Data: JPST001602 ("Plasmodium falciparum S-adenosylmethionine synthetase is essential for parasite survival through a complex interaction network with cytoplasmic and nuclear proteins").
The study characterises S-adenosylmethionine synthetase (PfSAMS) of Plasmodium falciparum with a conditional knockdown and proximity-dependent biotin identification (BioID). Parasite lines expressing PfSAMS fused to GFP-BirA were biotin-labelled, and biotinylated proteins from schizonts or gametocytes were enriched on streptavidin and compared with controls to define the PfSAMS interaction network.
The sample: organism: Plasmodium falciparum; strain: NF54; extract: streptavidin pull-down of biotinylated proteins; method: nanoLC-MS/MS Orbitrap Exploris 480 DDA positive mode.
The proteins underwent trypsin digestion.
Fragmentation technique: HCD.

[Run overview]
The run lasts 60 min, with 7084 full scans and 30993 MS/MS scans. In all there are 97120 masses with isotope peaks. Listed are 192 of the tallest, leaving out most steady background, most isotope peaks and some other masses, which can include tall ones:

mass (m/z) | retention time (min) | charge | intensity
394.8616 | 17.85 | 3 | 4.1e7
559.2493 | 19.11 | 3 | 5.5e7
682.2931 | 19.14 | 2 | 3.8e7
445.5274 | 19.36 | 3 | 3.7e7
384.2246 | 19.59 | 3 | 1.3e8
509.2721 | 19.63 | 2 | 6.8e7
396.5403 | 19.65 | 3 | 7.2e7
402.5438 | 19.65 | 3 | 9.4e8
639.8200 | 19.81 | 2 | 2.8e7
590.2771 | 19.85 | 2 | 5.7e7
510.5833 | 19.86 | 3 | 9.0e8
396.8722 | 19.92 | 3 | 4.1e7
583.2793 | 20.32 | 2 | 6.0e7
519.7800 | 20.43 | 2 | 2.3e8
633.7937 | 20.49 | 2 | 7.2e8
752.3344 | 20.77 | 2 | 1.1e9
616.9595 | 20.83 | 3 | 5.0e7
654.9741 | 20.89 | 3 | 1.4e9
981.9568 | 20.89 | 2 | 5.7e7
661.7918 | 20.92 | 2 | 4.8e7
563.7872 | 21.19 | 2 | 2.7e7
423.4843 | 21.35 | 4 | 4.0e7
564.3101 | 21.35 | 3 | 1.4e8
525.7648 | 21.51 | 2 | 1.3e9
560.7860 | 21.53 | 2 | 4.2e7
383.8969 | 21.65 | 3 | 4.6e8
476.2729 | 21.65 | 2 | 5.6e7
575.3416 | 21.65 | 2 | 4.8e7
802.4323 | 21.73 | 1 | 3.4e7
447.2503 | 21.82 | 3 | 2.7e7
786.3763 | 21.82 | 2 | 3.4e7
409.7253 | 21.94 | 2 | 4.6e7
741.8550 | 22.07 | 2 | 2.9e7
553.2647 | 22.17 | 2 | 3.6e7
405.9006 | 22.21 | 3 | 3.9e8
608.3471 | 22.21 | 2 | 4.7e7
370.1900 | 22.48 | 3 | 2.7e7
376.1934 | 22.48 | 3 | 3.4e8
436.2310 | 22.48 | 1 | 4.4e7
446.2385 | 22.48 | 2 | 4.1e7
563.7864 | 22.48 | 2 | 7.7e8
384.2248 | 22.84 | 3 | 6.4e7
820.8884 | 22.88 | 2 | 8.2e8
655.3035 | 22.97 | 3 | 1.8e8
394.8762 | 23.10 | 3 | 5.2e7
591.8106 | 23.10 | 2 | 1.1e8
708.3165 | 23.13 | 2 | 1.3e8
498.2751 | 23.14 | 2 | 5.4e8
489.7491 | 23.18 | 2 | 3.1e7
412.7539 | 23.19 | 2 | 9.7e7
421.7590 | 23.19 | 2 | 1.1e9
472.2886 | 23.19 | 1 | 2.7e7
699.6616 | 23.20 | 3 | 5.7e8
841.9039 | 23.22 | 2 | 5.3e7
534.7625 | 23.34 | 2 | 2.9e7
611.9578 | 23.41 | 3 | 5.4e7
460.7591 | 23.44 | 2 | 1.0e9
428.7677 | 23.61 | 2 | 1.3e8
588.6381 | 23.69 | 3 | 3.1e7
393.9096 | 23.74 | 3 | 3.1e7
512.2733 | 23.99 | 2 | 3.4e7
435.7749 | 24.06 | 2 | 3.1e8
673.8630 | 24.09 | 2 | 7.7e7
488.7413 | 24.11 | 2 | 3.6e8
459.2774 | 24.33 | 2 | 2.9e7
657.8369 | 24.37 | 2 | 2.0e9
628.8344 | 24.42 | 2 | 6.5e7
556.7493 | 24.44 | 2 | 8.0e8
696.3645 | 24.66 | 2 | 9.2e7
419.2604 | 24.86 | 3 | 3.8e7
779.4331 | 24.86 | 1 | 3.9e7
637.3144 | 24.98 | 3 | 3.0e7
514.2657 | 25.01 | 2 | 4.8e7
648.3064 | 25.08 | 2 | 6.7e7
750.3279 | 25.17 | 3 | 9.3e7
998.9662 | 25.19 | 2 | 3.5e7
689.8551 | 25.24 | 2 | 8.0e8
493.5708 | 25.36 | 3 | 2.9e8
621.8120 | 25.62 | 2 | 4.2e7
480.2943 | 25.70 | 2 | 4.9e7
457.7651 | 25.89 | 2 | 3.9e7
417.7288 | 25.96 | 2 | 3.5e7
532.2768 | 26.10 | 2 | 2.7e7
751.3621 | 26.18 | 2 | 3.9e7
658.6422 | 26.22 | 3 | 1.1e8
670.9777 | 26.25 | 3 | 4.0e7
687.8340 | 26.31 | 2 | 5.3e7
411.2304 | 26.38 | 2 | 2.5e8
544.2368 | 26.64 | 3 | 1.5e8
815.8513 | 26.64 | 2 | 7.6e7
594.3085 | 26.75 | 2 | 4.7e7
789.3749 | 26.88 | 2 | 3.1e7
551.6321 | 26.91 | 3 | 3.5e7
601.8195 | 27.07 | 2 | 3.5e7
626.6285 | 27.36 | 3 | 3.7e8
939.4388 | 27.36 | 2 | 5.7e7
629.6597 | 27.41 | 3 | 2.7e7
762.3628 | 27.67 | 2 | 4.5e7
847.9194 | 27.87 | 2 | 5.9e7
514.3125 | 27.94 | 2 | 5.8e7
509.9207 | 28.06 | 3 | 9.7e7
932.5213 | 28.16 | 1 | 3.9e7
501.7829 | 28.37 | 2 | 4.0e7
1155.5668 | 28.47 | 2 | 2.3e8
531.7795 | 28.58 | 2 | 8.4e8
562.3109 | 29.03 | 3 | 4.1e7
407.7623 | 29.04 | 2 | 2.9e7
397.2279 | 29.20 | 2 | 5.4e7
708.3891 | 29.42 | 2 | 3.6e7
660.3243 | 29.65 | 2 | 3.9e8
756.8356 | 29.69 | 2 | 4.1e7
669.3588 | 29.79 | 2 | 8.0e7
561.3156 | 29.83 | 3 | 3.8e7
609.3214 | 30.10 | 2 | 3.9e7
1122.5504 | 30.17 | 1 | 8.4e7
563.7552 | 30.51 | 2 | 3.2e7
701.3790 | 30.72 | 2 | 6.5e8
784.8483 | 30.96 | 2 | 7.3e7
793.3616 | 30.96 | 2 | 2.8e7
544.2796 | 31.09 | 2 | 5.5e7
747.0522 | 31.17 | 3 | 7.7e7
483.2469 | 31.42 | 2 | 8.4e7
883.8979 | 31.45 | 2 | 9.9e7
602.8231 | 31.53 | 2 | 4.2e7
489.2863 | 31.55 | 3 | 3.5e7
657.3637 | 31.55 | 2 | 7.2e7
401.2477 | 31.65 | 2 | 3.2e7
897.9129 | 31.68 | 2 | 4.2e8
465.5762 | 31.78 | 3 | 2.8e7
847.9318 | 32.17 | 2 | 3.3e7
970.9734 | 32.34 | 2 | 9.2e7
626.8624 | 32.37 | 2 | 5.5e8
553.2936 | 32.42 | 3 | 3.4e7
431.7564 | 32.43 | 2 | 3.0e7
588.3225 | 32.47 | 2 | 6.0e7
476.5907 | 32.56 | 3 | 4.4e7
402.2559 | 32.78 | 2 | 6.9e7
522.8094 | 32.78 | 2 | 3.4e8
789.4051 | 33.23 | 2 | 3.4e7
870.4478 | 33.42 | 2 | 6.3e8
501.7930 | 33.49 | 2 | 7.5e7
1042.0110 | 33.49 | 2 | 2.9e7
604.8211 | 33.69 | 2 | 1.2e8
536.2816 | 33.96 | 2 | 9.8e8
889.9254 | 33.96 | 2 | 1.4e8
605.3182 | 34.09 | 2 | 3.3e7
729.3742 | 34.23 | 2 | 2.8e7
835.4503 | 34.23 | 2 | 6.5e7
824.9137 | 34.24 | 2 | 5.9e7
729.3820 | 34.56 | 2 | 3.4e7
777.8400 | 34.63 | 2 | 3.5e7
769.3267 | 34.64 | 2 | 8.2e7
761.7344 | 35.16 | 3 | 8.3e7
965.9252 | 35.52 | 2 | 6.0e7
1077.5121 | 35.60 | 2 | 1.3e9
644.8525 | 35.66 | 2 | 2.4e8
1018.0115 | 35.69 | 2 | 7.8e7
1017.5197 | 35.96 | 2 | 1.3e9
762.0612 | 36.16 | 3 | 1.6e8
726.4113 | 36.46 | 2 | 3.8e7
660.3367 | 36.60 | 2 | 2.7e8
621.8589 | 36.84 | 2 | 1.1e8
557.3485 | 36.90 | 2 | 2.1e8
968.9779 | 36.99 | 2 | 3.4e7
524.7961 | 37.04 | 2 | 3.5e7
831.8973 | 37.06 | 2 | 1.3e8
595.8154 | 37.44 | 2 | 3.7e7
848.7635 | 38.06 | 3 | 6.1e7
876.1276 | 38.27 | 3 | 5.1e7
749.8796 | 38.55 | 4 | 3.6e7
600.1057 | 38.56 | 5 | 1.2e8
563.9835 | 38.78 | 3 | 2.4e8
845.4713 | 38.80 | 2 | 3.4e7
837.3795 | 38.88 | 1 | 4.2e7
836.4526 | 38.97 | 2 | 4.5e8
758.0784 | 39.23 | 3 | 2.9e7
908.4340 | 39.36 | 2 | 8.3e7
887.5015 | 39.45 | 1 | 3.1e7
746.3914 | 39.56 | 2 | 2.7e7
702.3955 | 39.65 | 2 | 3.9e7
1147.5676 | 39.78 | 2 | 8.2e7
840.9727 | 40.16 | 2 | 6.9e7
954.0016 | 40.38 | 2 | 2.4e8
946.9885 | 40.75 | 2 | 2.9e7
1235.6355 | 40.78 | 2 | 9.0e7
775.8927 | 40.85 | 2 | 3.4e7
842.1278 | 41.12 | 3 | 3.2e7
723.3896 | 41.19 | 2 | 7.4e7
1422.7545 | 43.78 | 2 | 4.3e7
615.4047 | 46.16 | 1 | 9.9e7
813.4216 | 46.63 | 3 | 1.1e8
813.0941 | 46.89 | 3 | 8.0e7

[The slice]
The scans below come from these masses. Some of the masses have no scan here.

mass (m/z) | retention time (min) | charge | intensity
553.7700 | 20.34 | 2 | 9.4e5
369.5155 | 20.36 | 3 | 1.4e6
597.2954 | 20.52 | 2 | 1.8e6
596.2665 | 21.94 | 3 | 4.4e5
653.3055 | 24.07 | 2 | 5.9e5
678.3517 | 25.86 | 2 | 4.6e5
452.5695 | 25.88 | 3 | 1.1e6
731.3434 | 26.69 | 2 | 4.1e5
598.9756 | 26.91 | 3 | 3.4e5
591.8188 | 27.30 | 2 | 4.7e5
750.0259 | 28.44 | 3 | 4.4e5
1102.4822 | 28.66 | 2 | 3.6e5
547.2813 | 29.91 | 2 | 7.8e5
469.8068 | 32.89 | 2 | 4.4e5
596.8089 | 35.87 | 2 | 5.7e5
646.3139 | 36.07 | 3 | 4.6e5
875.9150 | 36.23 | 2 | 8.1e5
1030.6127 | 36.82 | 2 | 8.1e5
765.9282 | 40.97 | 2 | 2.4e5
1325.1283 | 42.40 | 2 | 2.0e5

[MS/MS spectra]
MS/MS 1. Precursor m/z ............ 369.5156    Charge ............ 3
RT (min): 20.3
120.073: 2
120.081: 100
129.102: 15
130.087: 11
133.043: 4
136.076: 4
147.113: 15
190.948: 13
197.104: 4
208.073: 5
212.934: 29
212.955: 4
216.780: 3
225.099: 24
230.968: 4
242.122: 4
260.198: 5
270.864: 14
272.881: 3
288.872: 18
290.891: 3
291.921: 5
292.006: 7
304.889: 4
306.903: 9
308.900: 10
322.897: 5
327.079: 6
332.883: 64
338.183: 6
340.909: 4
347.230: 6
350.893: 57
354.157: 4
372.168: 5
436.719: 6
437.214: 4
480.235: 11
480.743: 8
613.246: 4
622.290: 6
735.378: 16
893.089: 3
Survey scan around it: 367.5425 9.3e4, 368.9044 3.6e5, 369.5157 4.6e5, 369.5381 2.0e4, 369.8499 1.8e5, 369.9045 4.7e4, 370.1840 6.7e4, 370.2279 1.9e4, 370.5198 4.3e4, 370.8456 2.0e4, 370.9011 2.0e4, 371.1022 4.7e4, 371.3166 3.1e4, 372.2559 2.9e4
Proposed peptide: FSHLC(cam)DSLK, probability 99%
Fragment annotation:
y1: 147.113
y2: 260.198
y3: 347.230
y5: 622.290
y6: 735.378
y7++: 436.719
y8++: 480.235
b3: 372.168
y1-H2O: 129.102
y1-NH3: 130.087
b3-H2O: 354.157
internal-SHL: 338.183
F immonium: 120.081
C(cam) immonium: 133.043

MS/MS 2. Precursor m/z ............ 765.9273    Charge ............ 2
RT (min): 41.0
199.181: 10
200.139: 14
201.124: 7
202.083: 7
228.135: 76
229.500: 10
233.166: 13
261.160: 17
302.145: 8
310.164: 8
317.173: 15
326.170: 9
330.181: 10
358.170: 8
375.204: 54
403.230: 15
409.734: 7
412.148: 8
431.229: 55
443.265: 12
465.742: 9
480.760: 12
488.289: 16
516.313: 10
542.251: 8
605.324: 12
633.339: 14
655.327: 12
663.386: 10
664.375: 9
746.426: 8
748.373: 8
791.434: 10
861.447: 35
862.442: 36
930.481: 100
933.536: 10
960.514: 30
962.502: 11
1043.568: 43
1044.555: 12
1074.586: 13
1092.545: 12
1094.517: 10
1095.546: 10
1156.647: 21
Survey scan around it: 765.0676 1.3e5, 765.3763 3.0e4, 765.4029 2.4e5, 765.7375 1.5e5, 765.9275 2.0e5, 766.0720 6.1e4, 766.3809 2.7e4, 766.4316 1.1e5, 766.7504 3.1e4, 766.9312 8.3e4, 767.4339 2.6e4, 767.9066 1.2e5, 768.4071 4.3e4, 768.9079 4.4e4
Proposed peptide: LNFILPEVSELEK, probability 90%
Fragment annotation:
y5: 605.324
y8: 930.481
y8++: 465.742
y9: 1043.568
y10: 1156.647
b2: 228.135
b3: 375.204
b4: 488.289
a2: 200.139
internal-FI-CO: 233.166
internal-FI: 261.160
internal-PEV: 326.170
internal-PEVSE: 542.251

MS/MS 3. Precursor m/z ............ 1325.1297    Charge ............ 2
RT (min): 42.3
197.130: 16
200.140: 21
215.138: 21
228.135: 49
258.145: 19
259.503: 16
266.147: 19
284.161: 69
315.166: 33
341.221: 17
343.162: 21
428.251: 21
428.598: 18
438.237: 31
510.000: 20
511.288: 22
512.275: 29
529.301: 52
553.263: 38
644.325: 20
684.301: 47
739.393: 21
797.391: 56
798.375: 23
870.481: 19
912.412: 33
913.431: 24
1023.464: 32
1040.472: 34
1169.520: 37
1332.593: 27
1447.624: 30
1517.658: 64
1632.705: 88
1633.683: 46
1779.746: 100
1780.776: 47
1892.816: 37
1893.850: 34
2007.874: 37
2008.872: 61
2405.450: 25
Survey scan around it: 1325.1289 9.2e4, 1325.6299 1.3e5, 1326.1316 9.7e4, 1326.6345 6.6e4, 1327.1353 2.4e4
Proposed peptide: ITSINLDLFDANYEQDLMDYQK, probability 99%
Fragment annotation:
y3: 438.237
y4: 553.263
y5: 684.301
y6: 797.391
y7: 912.412
y8: 1040.472
y9: 1169.520
y10: 1332.593
y12: 1517.658
y13: 1632.705
y14: 1779.746
y15: 1892.816
y16: 2007.874
b2: 215.138
b5: 529.301
b8: 870.481
y2-NH3: 258.145
y8-NH3: 1023.464
b2-H2O: 197.130
b3-H2O: 284.161
b5-H2O: 511.288
b5-NH3: 512.275
b7-H2O: 739.393
internal-IN-CO: 200.140
internal-IN: 228.135
internal-SIN: 315.166
internal-INL: 341.221
internal-NLD: 343.162
internal-SINL: 428.251
y16 iso1: 2008.872

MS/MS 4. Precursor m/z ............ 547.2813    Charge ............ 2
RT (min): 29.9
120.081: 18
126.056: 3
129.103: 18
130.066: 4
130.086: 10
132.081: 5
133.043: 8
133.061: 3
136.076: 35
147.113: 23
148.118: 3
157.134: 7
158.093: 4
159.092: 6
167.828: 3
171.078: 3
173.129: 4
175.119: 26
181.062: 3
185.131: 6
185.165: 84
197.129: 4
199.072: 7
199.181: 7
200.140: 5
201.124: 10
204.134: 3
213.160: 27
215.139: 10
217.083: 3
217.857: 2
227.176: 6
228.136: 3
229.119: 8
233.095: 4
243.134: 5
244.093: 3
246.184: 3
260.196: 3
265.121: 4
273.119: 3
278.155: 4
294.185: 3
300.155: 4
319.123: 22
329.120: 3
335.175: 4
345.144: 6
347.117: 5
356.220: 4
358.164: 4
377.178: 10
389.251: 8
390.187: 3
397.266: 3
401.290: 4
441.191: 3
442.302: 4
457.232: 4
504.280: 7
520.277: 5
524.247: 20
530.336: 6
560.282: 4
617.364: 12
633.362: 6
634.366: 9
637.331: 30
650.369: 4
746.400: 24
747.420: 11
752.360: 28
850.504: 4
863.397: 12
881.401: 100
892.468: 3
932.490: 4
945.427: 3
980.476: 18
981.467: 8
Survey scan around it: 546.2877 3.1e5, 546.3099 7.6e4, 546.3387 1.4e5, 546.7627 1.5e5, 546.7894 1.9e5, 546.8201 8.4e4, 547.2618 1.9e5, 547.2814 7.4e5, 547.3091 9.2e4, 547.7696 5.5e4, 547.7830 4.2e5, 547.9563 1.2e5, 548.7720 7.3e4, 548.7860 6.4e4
Proposed peptide: LVEDLFSDR, probability 99%
Fragment annotation:
y1: 175.119
y3: 377.178
y4: 524.247
y5: 637.331
y6: 752.360
y7: 881.401
y8: 980.476
b2: 213.160
b4: 457.232
y1-NH3: 158.093
y2-NH3: 273.119
y7-H2O: 863.397
a2: 185.165
internal-VE-CO: 201.124
internal-VE: 229.119
internal-EDL: 358.164
F immonium: 120.081
Probable second peptide in the scan: C(cam)WELDTLR [z=2] - b2 347.117, y3 389.251, y4 504.280, y5 617.364, y7 932.490

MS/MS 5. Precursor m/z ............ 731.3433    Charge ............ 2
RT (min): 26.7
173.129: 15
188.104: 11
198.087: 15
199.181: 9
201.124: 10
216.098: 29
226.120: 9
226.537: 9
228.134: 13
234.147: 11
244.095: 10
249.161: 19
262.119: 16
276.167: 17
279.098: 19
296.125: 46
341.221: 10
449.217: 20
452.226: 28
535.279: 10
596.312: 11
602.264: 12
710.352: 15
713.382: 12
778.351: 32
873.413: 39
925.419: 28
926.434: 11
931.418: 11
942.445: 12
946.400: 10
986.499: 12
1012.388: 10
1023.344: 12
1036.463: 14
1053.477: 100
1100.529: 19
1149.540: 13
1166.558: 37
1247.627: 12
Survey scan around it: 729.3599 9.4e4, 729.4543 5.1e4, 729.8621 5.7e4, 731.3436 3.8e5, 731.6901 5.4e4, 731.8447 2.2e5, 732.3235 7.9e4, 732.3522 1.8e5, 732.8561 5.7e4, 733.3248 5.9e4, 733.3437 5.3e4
Proposed peptide: NSIHPNDFQIYN, probability 90%
Fragment annotation:
y2: 296.125
b4: 452.226
b7: 778.351
b8: 925.419
b9: 1053.477
b10: 1166.558
y2-NH3: 279.098
b10-NH3: 1149.540
internal-SI-CO: 173.129
internal-SI: 201.124

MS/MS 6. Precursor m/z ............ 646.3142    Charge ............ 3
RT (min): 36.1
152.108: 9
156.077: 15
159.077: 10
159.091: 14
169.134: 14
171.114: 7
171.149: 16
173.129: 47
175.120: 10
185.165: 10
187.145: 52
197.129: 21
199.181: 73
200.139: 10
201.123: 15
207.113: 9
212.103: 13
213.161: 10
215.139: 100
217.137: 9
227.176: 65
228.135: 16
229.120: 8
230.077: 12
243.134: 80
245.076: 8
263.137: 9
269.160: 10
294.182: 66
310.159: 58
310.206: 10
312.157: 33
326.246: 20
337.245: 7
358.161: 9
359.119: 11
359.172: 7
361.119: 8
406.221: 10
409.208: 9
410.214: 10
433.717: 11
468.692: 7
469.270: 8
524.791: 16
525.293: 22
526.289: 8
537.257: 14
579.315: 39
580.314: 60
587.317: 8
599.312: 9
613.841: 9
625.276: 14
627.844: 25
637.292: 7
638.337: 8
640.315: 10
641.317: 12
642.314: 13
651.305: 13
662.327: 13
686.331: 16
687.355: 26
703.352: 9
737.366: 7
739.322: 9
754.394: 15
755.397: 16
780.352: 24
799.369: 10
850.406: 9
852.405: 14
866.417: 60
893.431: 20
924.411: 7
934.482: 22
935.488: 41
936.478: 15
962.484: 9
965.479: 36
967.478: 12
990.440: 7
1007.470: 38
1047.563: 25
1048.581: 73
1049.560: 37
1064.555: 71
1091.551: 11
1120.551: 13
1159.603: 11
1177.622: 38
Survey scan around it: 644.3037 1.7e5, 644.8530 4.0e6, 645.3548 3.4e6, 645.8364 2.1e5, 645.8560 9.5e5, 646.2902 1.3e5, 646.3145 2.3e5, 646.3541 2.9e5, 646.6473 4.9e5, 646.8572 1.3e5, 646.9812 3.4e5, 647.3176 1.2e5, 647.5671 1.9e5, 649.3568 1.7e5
Proposed peptide: LTLEDNMINLENMHLH, probability 99%
Fragment annotation:
y1: 156.077
y2: 269.160
y3: 406.221
y4: 537.257
y5: 651.305
y6: 780.352
y7: 893.431
y8: 1007.470
y9: 1120.551
b2: 215.139
b6: 686.331
y8-NH3: 990.440
b2-H2O: 197.129
b7-H2O: 799.369
a2: 187.145
parent-H2O+++: 640.315

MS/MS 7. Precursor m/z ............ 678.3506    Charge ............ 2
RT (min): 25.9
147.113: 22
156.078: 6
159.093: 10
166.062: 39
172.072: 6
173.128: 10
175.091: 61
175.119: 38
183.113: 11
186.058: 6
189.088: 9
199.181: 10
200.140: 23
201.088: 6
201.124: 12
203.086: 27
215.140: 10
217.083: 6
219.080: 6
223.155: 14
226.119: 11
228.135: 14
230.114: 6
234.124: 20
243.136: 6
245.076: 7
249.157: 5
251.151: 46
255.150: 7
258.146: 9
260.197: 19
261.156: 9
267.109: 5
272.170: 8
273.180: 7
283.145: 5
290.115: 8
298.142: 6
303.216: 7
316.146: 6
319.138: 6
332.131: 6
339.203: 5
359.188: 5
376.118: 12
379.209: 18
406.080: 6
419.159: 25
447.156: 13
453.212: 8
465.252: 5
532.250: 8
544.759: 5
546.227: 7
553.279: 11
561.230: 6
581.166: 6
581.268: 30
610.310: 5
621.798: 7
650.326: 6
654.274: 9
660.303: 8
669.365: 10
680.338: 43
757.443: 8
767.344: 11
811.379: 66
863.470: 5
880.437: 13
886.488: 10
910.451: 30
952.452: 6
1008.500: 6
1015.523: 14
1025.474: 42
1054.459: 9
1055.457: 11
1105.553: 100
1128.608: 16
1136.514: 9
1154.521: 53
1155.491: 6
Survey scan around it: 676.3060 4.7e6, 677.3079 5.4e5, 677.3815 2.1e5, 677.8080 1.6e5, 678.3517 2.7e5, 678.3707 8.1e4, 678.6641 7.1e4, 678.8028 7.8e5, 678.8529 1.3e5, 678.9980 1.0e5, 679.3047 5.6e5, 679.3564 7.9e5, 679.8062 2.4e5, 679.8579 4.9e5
Proposed peptide: IHPQIIC(cam)DGFR, probability 99%
Fragment annotation:
y1: 175.119
y3: 379.209
y5: 654.274
y6: 767.344
y7: 880.437
y8: 1008.500
y9: 1105.553
y9++: 553.279
y10++: 621.798
b2: 251.151
y9-NH3++: 544.759
a2: 223.155
internal-PQI: 339.203
Probable second peptide in the scan: AMEDVMVQYDR [z=2] - b2 203.086, b3 332.131, b4 447.156, y3 453.212, b5 546.227, y4 581.268, y5 680.338, y6 811.379, y7 910.451, y8 1025.474, y9 1154.521

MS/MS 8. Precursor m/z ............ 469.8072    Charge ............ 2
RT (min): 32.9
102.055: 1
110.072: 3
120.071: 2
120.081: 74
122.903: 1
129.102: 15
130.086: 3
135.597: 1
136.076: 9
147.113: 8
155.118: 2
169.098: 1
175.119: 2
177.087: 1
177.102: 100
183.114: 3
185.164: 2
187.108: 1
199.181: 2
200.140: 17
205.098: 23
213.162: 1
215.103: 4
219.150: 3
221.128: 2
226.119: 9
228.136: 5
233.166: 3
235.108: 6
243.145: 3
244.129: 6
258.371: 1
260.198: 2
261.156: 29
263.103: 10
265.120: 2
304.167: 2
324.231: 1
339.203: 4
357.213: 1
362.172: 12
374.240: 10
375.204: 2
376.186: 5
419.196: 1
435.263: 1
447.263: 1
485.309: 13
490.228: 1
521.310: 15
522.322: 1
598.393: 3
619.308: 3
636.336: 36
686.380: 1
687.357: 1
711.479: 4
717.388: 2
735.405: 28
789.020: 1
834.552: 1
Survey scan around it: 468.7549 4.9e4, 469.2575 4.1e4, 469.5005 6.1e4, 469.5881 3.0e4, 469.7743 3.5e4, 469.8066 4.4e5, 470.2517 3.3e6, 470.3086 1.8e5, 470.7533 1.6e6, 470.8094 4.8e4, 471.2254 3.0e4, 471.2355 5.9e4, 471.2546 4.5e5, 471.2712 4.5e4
Proposed peptide: NILLPQLK, probability 80%
Fragment annotation:
y1: 147.113
y2: 260.198
y4: 485.309
y5: 598.393
y6: 711.479
b2: 228.136
y1-H2O: 129.102
y1-NH3: 130.086
a2: 200.140
Probable second peptide in the scan: GFVDFLNK [z=2] - b2 205.098, y2 261.156, b3 304.167, y3 374.240, b4 419.196, y4 521.310, y5 636.336, y6 735.405

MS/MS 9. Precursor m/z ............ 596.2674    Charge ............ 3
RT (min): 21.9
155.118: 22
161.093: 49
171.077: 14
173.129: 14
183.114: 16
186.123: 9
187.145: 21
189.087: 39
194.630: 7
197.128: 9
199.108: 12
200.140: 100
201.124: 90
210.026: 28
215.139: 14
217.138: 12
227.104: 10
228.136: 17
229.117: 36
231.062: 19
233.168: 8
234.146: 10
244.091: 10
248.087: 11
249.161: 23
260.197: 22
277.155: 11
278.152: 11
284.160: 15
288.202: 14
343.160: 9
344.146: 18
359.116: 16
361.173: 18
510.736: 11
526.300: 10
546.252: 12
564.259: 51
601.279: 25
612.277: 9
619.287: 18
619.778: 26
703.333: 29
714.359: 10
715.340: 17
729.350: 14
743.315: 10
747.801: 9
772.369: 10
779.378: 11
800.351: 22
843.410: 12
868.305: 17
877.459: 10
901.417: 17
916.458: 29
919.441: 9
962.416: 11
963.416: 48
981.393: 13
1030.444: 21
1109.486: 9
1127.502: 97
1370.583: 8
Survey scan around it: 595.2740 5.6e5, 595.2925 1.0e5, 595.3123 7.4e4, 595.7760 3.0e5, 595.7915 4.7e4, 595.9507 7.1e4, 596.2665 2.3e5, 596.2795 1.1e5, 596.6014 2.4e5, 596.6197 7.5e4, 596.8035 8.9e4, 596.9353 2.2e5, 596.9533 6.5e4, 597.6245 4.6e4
Proposed peptide: STLDDQPEEDMHEIK, probability 99%
Fragment annotation:
y2: 260.197
y4: 526.300
y6: 772.369
y7: 901.417
y8: 1030.444
y9: 1127.502
y9++: 564.259
y11: 1370.583
y12++: 743.315
b2: 189.087
y9-H2O: 1109.486
y10-H2O++: 619.287
y10-NH3++: 619.778
b2-H2O: 171.077
b3-H2O: 284.160
a2: 161.093
internal-LDD: 344.146

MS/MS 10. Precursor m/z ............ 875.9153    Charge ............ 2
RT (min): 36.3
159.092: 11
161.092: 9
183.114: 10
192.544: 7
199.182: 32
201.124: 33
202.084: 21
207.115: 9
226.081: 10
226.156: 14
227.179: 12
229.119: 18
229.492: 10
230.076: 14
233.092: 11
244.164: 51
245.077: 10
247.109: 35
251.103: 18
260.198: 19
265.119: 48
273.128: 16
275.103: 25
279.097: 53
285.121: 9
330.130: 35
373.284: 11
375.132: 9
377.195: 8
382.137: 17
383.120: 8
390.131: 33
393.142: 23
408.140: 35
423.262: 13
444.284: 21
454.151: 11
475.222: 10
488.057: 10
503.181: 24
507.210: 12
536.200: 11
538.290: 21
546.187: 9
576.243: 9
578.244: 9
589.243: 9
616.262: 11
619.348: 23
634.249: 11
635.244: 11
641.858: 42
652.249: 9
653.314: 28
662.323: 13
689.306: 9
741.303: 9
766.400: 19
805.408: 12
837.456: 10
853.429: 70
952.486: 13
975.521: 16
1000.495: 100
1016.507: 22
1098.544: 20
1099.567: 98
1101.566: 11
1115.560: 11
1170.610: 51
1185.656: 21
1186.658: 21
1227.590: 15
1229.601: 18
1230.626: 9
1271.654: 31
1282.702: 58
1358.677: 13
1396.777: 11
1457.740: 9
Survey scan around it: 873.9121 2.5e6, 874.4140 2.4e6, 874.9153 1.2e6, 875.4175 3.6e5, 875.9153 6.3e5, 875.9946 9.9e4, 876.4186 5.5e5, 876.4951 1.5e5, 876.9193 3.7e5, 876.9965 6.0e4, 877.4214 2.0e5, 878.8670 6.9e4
Proposed peptide: YDNSTAVFSIDDYIK, probability 99%
Fragment annotation:
y2: 260.198
y3: 423.262
y4: 538.290
y5: 653.314
y6: 766.400
y7: 853.429
y8: 1000.495
y9: 1099.567
y10: 1170.610
y11: 1271.654
y12: 1358.677
b2: 279.097
b3: 393.142
b6: 652.249
b3-H2O: 375.132
b6-H2O: 634.249
a2: 251.103
internal-IDDY: 507.210

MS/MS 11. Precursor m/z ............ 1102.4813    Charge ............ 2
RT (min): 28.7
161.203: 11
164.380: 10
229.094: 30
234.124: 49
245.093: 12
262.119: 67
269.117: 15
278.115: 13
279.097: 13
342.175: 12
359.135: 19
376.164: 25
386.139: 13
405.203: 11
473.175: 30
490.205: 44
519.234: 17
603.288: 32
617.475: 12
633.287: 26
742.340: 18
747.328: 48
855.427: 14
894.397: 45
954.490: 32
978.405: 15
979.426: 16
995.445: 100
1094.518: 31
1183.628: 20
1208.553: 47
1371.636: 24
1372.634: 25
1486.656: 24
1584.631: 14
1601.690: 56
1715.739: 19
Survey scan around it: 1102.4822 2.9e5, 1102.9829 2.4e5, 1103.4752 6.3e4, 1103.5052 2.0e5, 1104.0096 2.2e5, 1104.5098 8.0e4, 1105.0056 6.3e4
Proposed peptide: NFNNIDDYNVTFNNNEEK, probability 99%
Fragment annotation:
y3: 405.203
y4: 519.234
y5: 633.287
y6: 747.328
y7: 894.397
y8: 995.445
y9: 1094.518
y10: 1208.553
y11: 1371.636
y12: 1486.656
y13: 1601.690
b2: 262.119
b3: 376.164
b4: 490.205
b5: 603.288
y13-NH3: 1584.631
b2-NH3: 245.093
b3-NH3: 359.135
b4-NH3: 473.175
b8-H2O: 978.405
a2: 234.124
internal-NN: 229.094
internal-YN: 278.115
internal-DY: 279.097
internal-NNI: 342.175
y11 iso1: 1372.634

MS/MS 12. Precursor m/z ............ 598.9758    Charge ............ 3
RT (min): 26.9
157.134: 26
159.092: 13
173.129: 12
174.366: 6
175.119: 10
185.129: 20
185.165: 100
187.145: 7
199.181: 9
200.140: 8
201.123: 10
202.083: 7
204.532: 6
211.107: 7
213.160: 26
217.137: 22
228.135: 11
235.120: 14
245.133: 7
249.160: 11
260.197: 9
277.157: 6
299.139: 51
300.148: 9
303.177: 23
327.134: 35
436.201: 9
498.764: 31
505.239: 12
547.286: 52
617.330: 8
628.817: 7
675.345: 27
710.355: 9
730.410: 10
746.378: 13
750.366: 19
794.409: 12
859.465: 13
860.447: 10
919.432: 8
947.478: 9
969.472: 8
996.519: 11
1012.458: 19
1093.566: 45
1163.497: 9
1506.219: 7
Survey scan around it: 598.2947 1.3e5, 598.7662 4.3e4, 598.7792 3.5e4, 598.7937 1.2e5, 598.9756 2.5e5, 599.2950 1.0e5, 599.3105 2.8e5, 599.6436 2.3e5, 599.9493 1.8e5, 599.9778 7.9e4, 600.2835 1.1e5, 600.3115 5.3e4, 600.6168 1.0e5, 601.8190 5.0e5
Proposed peptide: VIYYYPHEINENIK, probability 99%
Fragment annotation:
y2: 260.197
y5: 617.330
y6: 730.410
y7: 859.465
y8: 996.519
y8++: 498.764
y9: 1093.566
y9++: 547.286
y10++: 628.817
y11++: 710.355
b2: 213.160
a2: 185.165

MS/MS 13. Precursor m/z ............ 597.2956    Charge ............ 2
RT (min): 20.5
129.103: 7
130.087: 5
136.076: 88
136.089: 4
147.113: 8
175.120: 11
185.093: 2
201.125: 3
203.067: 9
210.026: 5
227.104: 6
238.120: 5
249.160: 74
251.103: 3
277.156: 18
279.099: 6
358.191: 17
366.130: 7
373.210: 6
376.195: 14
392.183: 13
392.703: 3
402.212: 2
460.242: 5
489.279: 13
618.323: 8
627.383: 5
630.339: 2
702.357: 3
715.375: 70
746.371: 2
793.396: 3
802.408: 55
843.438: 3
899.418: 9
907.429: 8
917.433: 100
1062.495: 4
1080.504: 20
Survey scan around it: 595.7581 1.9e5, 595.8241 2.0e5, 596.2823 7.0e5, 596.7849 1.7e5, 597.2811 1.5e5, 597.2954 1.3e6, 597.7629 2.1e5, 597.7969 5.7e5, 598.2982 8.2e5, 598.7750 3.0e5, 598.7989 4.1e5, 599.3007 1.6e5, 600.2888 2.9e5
Proposed peptide: LYDSPEISNR, probability 99%
Fragment annotation:
y1: 175.120
y3: 376.195
y4: 489.279
y5: 618.323
y6: 715.375
y6++: 358.191
y7: 802.408
y8: 917.433
y9: 1080.504
b2: 277.156
b3: 392.183
y7-H2O++: 392.703
y8-H2O: 899.418
y9-H2O: 1062.495
a2: 249.160
internal-SP: 185.093
internal-IS: 201.125
internal-DS: 203.067
internal-PE: 227.104
internal-YD-CO: 251.103
internal-YD: 279.099
internal-YDS: 366.130
Y immonium: 136.076

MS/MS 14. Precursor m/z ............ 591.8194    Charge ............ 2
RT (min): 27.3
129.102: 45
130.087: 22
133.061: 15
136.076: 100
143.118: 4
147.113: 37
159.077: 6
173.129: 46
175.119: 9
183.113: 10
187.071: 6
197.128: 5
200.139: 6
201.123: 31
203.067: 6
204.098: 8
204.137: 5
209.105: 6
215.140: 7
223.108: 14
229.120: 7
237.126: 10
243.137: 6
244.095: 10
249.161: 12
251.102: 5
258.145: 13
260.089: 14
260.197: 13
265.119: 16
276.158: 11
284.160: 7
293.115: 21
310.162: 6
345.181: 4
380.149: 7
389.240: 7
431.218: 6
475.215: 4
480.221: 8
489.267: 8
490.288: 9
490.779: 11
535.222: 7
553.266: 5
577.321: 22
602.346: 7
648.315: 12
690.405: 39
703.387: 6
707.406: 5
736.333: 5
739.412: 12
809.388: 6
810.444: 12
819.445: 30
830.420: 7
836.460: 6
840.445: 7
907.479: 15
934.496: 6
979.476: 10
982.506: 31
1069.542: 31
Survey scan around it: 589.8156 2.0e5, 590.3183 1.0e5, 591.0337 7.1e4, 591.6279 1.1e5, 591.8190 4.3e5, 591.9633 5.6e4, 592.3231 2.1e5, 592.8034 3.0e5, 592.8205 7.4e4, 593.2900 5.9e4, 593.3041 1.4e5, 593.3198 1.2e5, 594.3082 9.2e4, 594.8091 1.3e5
Proposed peptide: LSYEISTLEK, probability 99%
Fragment annotation:
y1: 147.113
y2: 276.158
y3: 389.240
y4: 490.288
y5: 577.321
y6: 690.405
y7: 819.445
y8: 982.506
y9: 1069.542
b2: 201.123
b8: 907.479
y1-H2O: 129.102
y1-NH3: 130.087
y2-H2O: 258.145
b2-H2O: 183.113
b4-H2O: 475.215
a2: 173.129
internal-TL-H2O: 197.128
internal-TL: 215.140
internal-SY-CO: 223.108
internal-SY: 251.102
internal-YE-CO: 265.119
internal-YE: 293.115
Y immonium: 136.076

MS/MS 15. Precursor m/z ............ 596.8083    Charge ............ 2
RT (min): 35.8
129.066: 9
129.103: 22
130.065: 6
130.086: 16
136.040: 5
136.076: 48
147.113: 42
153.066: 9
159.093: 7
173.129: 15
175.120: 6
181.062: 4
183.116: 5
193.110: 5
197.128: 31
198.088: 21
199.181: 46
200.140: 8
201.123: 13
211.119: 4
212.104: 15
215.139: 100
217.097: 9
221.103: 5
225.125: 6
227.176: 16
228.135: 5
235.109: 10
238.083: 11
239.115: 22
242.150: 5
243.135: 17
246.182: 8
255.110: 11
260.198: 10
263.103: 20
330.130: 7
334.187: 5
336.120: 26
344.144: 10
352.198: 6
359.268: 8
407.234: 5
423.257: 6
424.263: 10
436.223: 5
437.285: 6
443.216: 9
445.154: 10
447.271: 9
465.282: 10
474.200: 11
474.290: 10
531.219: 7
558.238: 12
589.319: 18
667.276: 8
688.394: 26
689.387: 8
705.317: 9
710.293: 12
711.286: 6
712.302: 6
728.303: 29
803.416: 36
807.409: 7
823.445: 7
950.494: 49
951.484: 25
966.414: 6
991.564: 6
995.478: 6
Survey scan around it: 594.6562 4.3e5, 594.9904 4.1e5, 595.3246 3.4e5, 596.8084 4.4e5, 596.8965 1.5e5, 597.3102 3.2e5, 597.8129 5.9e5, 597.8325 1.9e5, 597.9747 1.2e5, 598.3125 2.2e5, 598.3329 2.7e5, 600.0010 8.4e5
Proposed peptide: EIFDVDDLVK, probability 99%
Fragment annotation:
y1: 147.113
y2: 246.182
y3: 359.268
y4: 474.290
y5: 589.319
y6: 688.394
y7: 803.416
y8: 950.494
b2: 243.135
y1-H2O: 129.103
y1-NH3: 130.086
b2-H2O: 225.125
a2: 215.139
internal-DVD: 330.130
internal-DDL: 344.144
internal-VDDL: 443.216

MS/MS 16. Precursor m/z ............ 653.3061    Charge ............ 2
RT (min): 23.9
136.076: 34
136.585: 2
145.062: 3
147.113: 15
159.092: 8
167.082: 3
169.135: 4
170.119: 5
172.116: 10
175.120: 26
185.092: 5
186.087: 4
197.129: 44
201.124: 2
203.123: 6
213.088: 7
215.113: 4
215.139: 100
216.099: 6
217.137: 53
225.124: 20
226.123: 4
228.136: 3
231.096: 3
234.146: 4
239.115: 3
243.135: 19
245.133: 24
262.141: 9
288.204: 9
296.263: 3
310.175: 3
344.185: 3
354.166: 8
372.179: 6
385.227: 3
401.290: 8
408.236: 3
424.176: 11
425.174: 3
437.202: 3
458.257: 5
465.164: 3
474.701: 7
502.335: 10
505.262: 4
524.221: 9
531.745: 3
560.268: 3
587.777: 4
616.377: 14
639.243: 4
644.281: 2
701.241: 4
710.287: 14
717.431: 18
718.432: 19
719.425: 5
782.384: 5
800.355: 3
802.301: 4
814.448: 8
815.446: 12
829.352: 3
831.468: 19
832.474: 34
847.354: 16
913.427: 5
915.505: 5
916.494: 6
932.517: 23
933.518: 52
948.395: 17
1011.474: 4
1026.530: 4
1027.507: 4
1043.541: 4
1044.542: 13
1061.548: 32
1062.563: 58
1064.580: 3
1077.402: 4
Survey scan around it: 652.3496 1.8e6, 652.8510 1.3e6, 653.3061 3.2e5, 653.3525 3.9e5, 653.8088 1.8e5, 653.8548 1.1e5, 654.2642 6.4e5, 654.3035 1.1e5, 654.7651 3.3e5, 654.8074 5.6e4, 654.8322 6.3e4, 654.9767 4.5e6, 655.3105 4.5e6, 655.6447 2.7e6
Proposed peptide: MILTHADMMDK, probability 99%
Fragment annotation:
y1: 147.113
y2: 262.141
y4: 524.221
y5: 639.243
y6: 710.287
y7: 847.354
y7++: 424.176
y8: 948.395
y8++: 474.701
y10++: 587.777
b2: 245.133
b7: 782.384
b8: 913.427
a2: 217.137
Probable second peptide in the scan: EIETNTNTLIR [z=2] - y1 175.120, b2 243.135, y2 288.204, b3 372.179, y3 401.290, y4 502.335, y5 616.377, y6 717.431, y7 831.468, y8 932.517

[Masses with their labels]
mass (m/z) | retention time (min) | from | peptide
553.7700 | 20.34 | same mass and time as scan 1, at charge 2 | FSHLC(cam)DSLK
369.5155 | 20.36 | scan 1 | FSHLC(cam)DSLK
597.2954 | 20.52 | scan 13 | LYDSPEISNR
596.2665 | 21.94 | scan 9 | STLDDQPEEDMHEIK
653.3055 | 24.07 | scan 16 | MILTHADMMDK
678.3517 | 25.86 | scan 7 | IHPQIIC(cam)DGFR
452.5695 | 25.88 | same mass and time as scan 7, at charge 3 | IHPQIIC(cam)DGFR
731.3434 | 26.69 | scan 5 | NSIHPNDFQIYN
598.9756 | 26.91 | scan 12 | VIYYYPHEINENIK
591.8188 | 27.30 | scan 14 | LSYEISTLEK
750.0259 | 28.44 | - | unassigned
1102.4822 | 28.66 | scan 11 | NFNNIDDYNVTFNNNEEK
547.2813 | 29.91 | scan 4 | LVEDLFSDR
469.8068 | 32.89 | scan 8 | NILLPQLK (uncertain)
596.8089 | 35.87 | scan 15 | EIFDVDDLVK
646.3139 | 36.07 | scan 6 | LTLEDNMINLENMHLH
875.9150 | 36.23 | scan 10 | YDNSTAVFSIDDYIK
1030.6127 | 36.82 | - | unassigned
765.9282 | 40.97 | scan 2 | LNFILPEVSELEK
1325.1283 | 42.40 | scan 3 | ITSINLDLFDANYEQDLMDYQK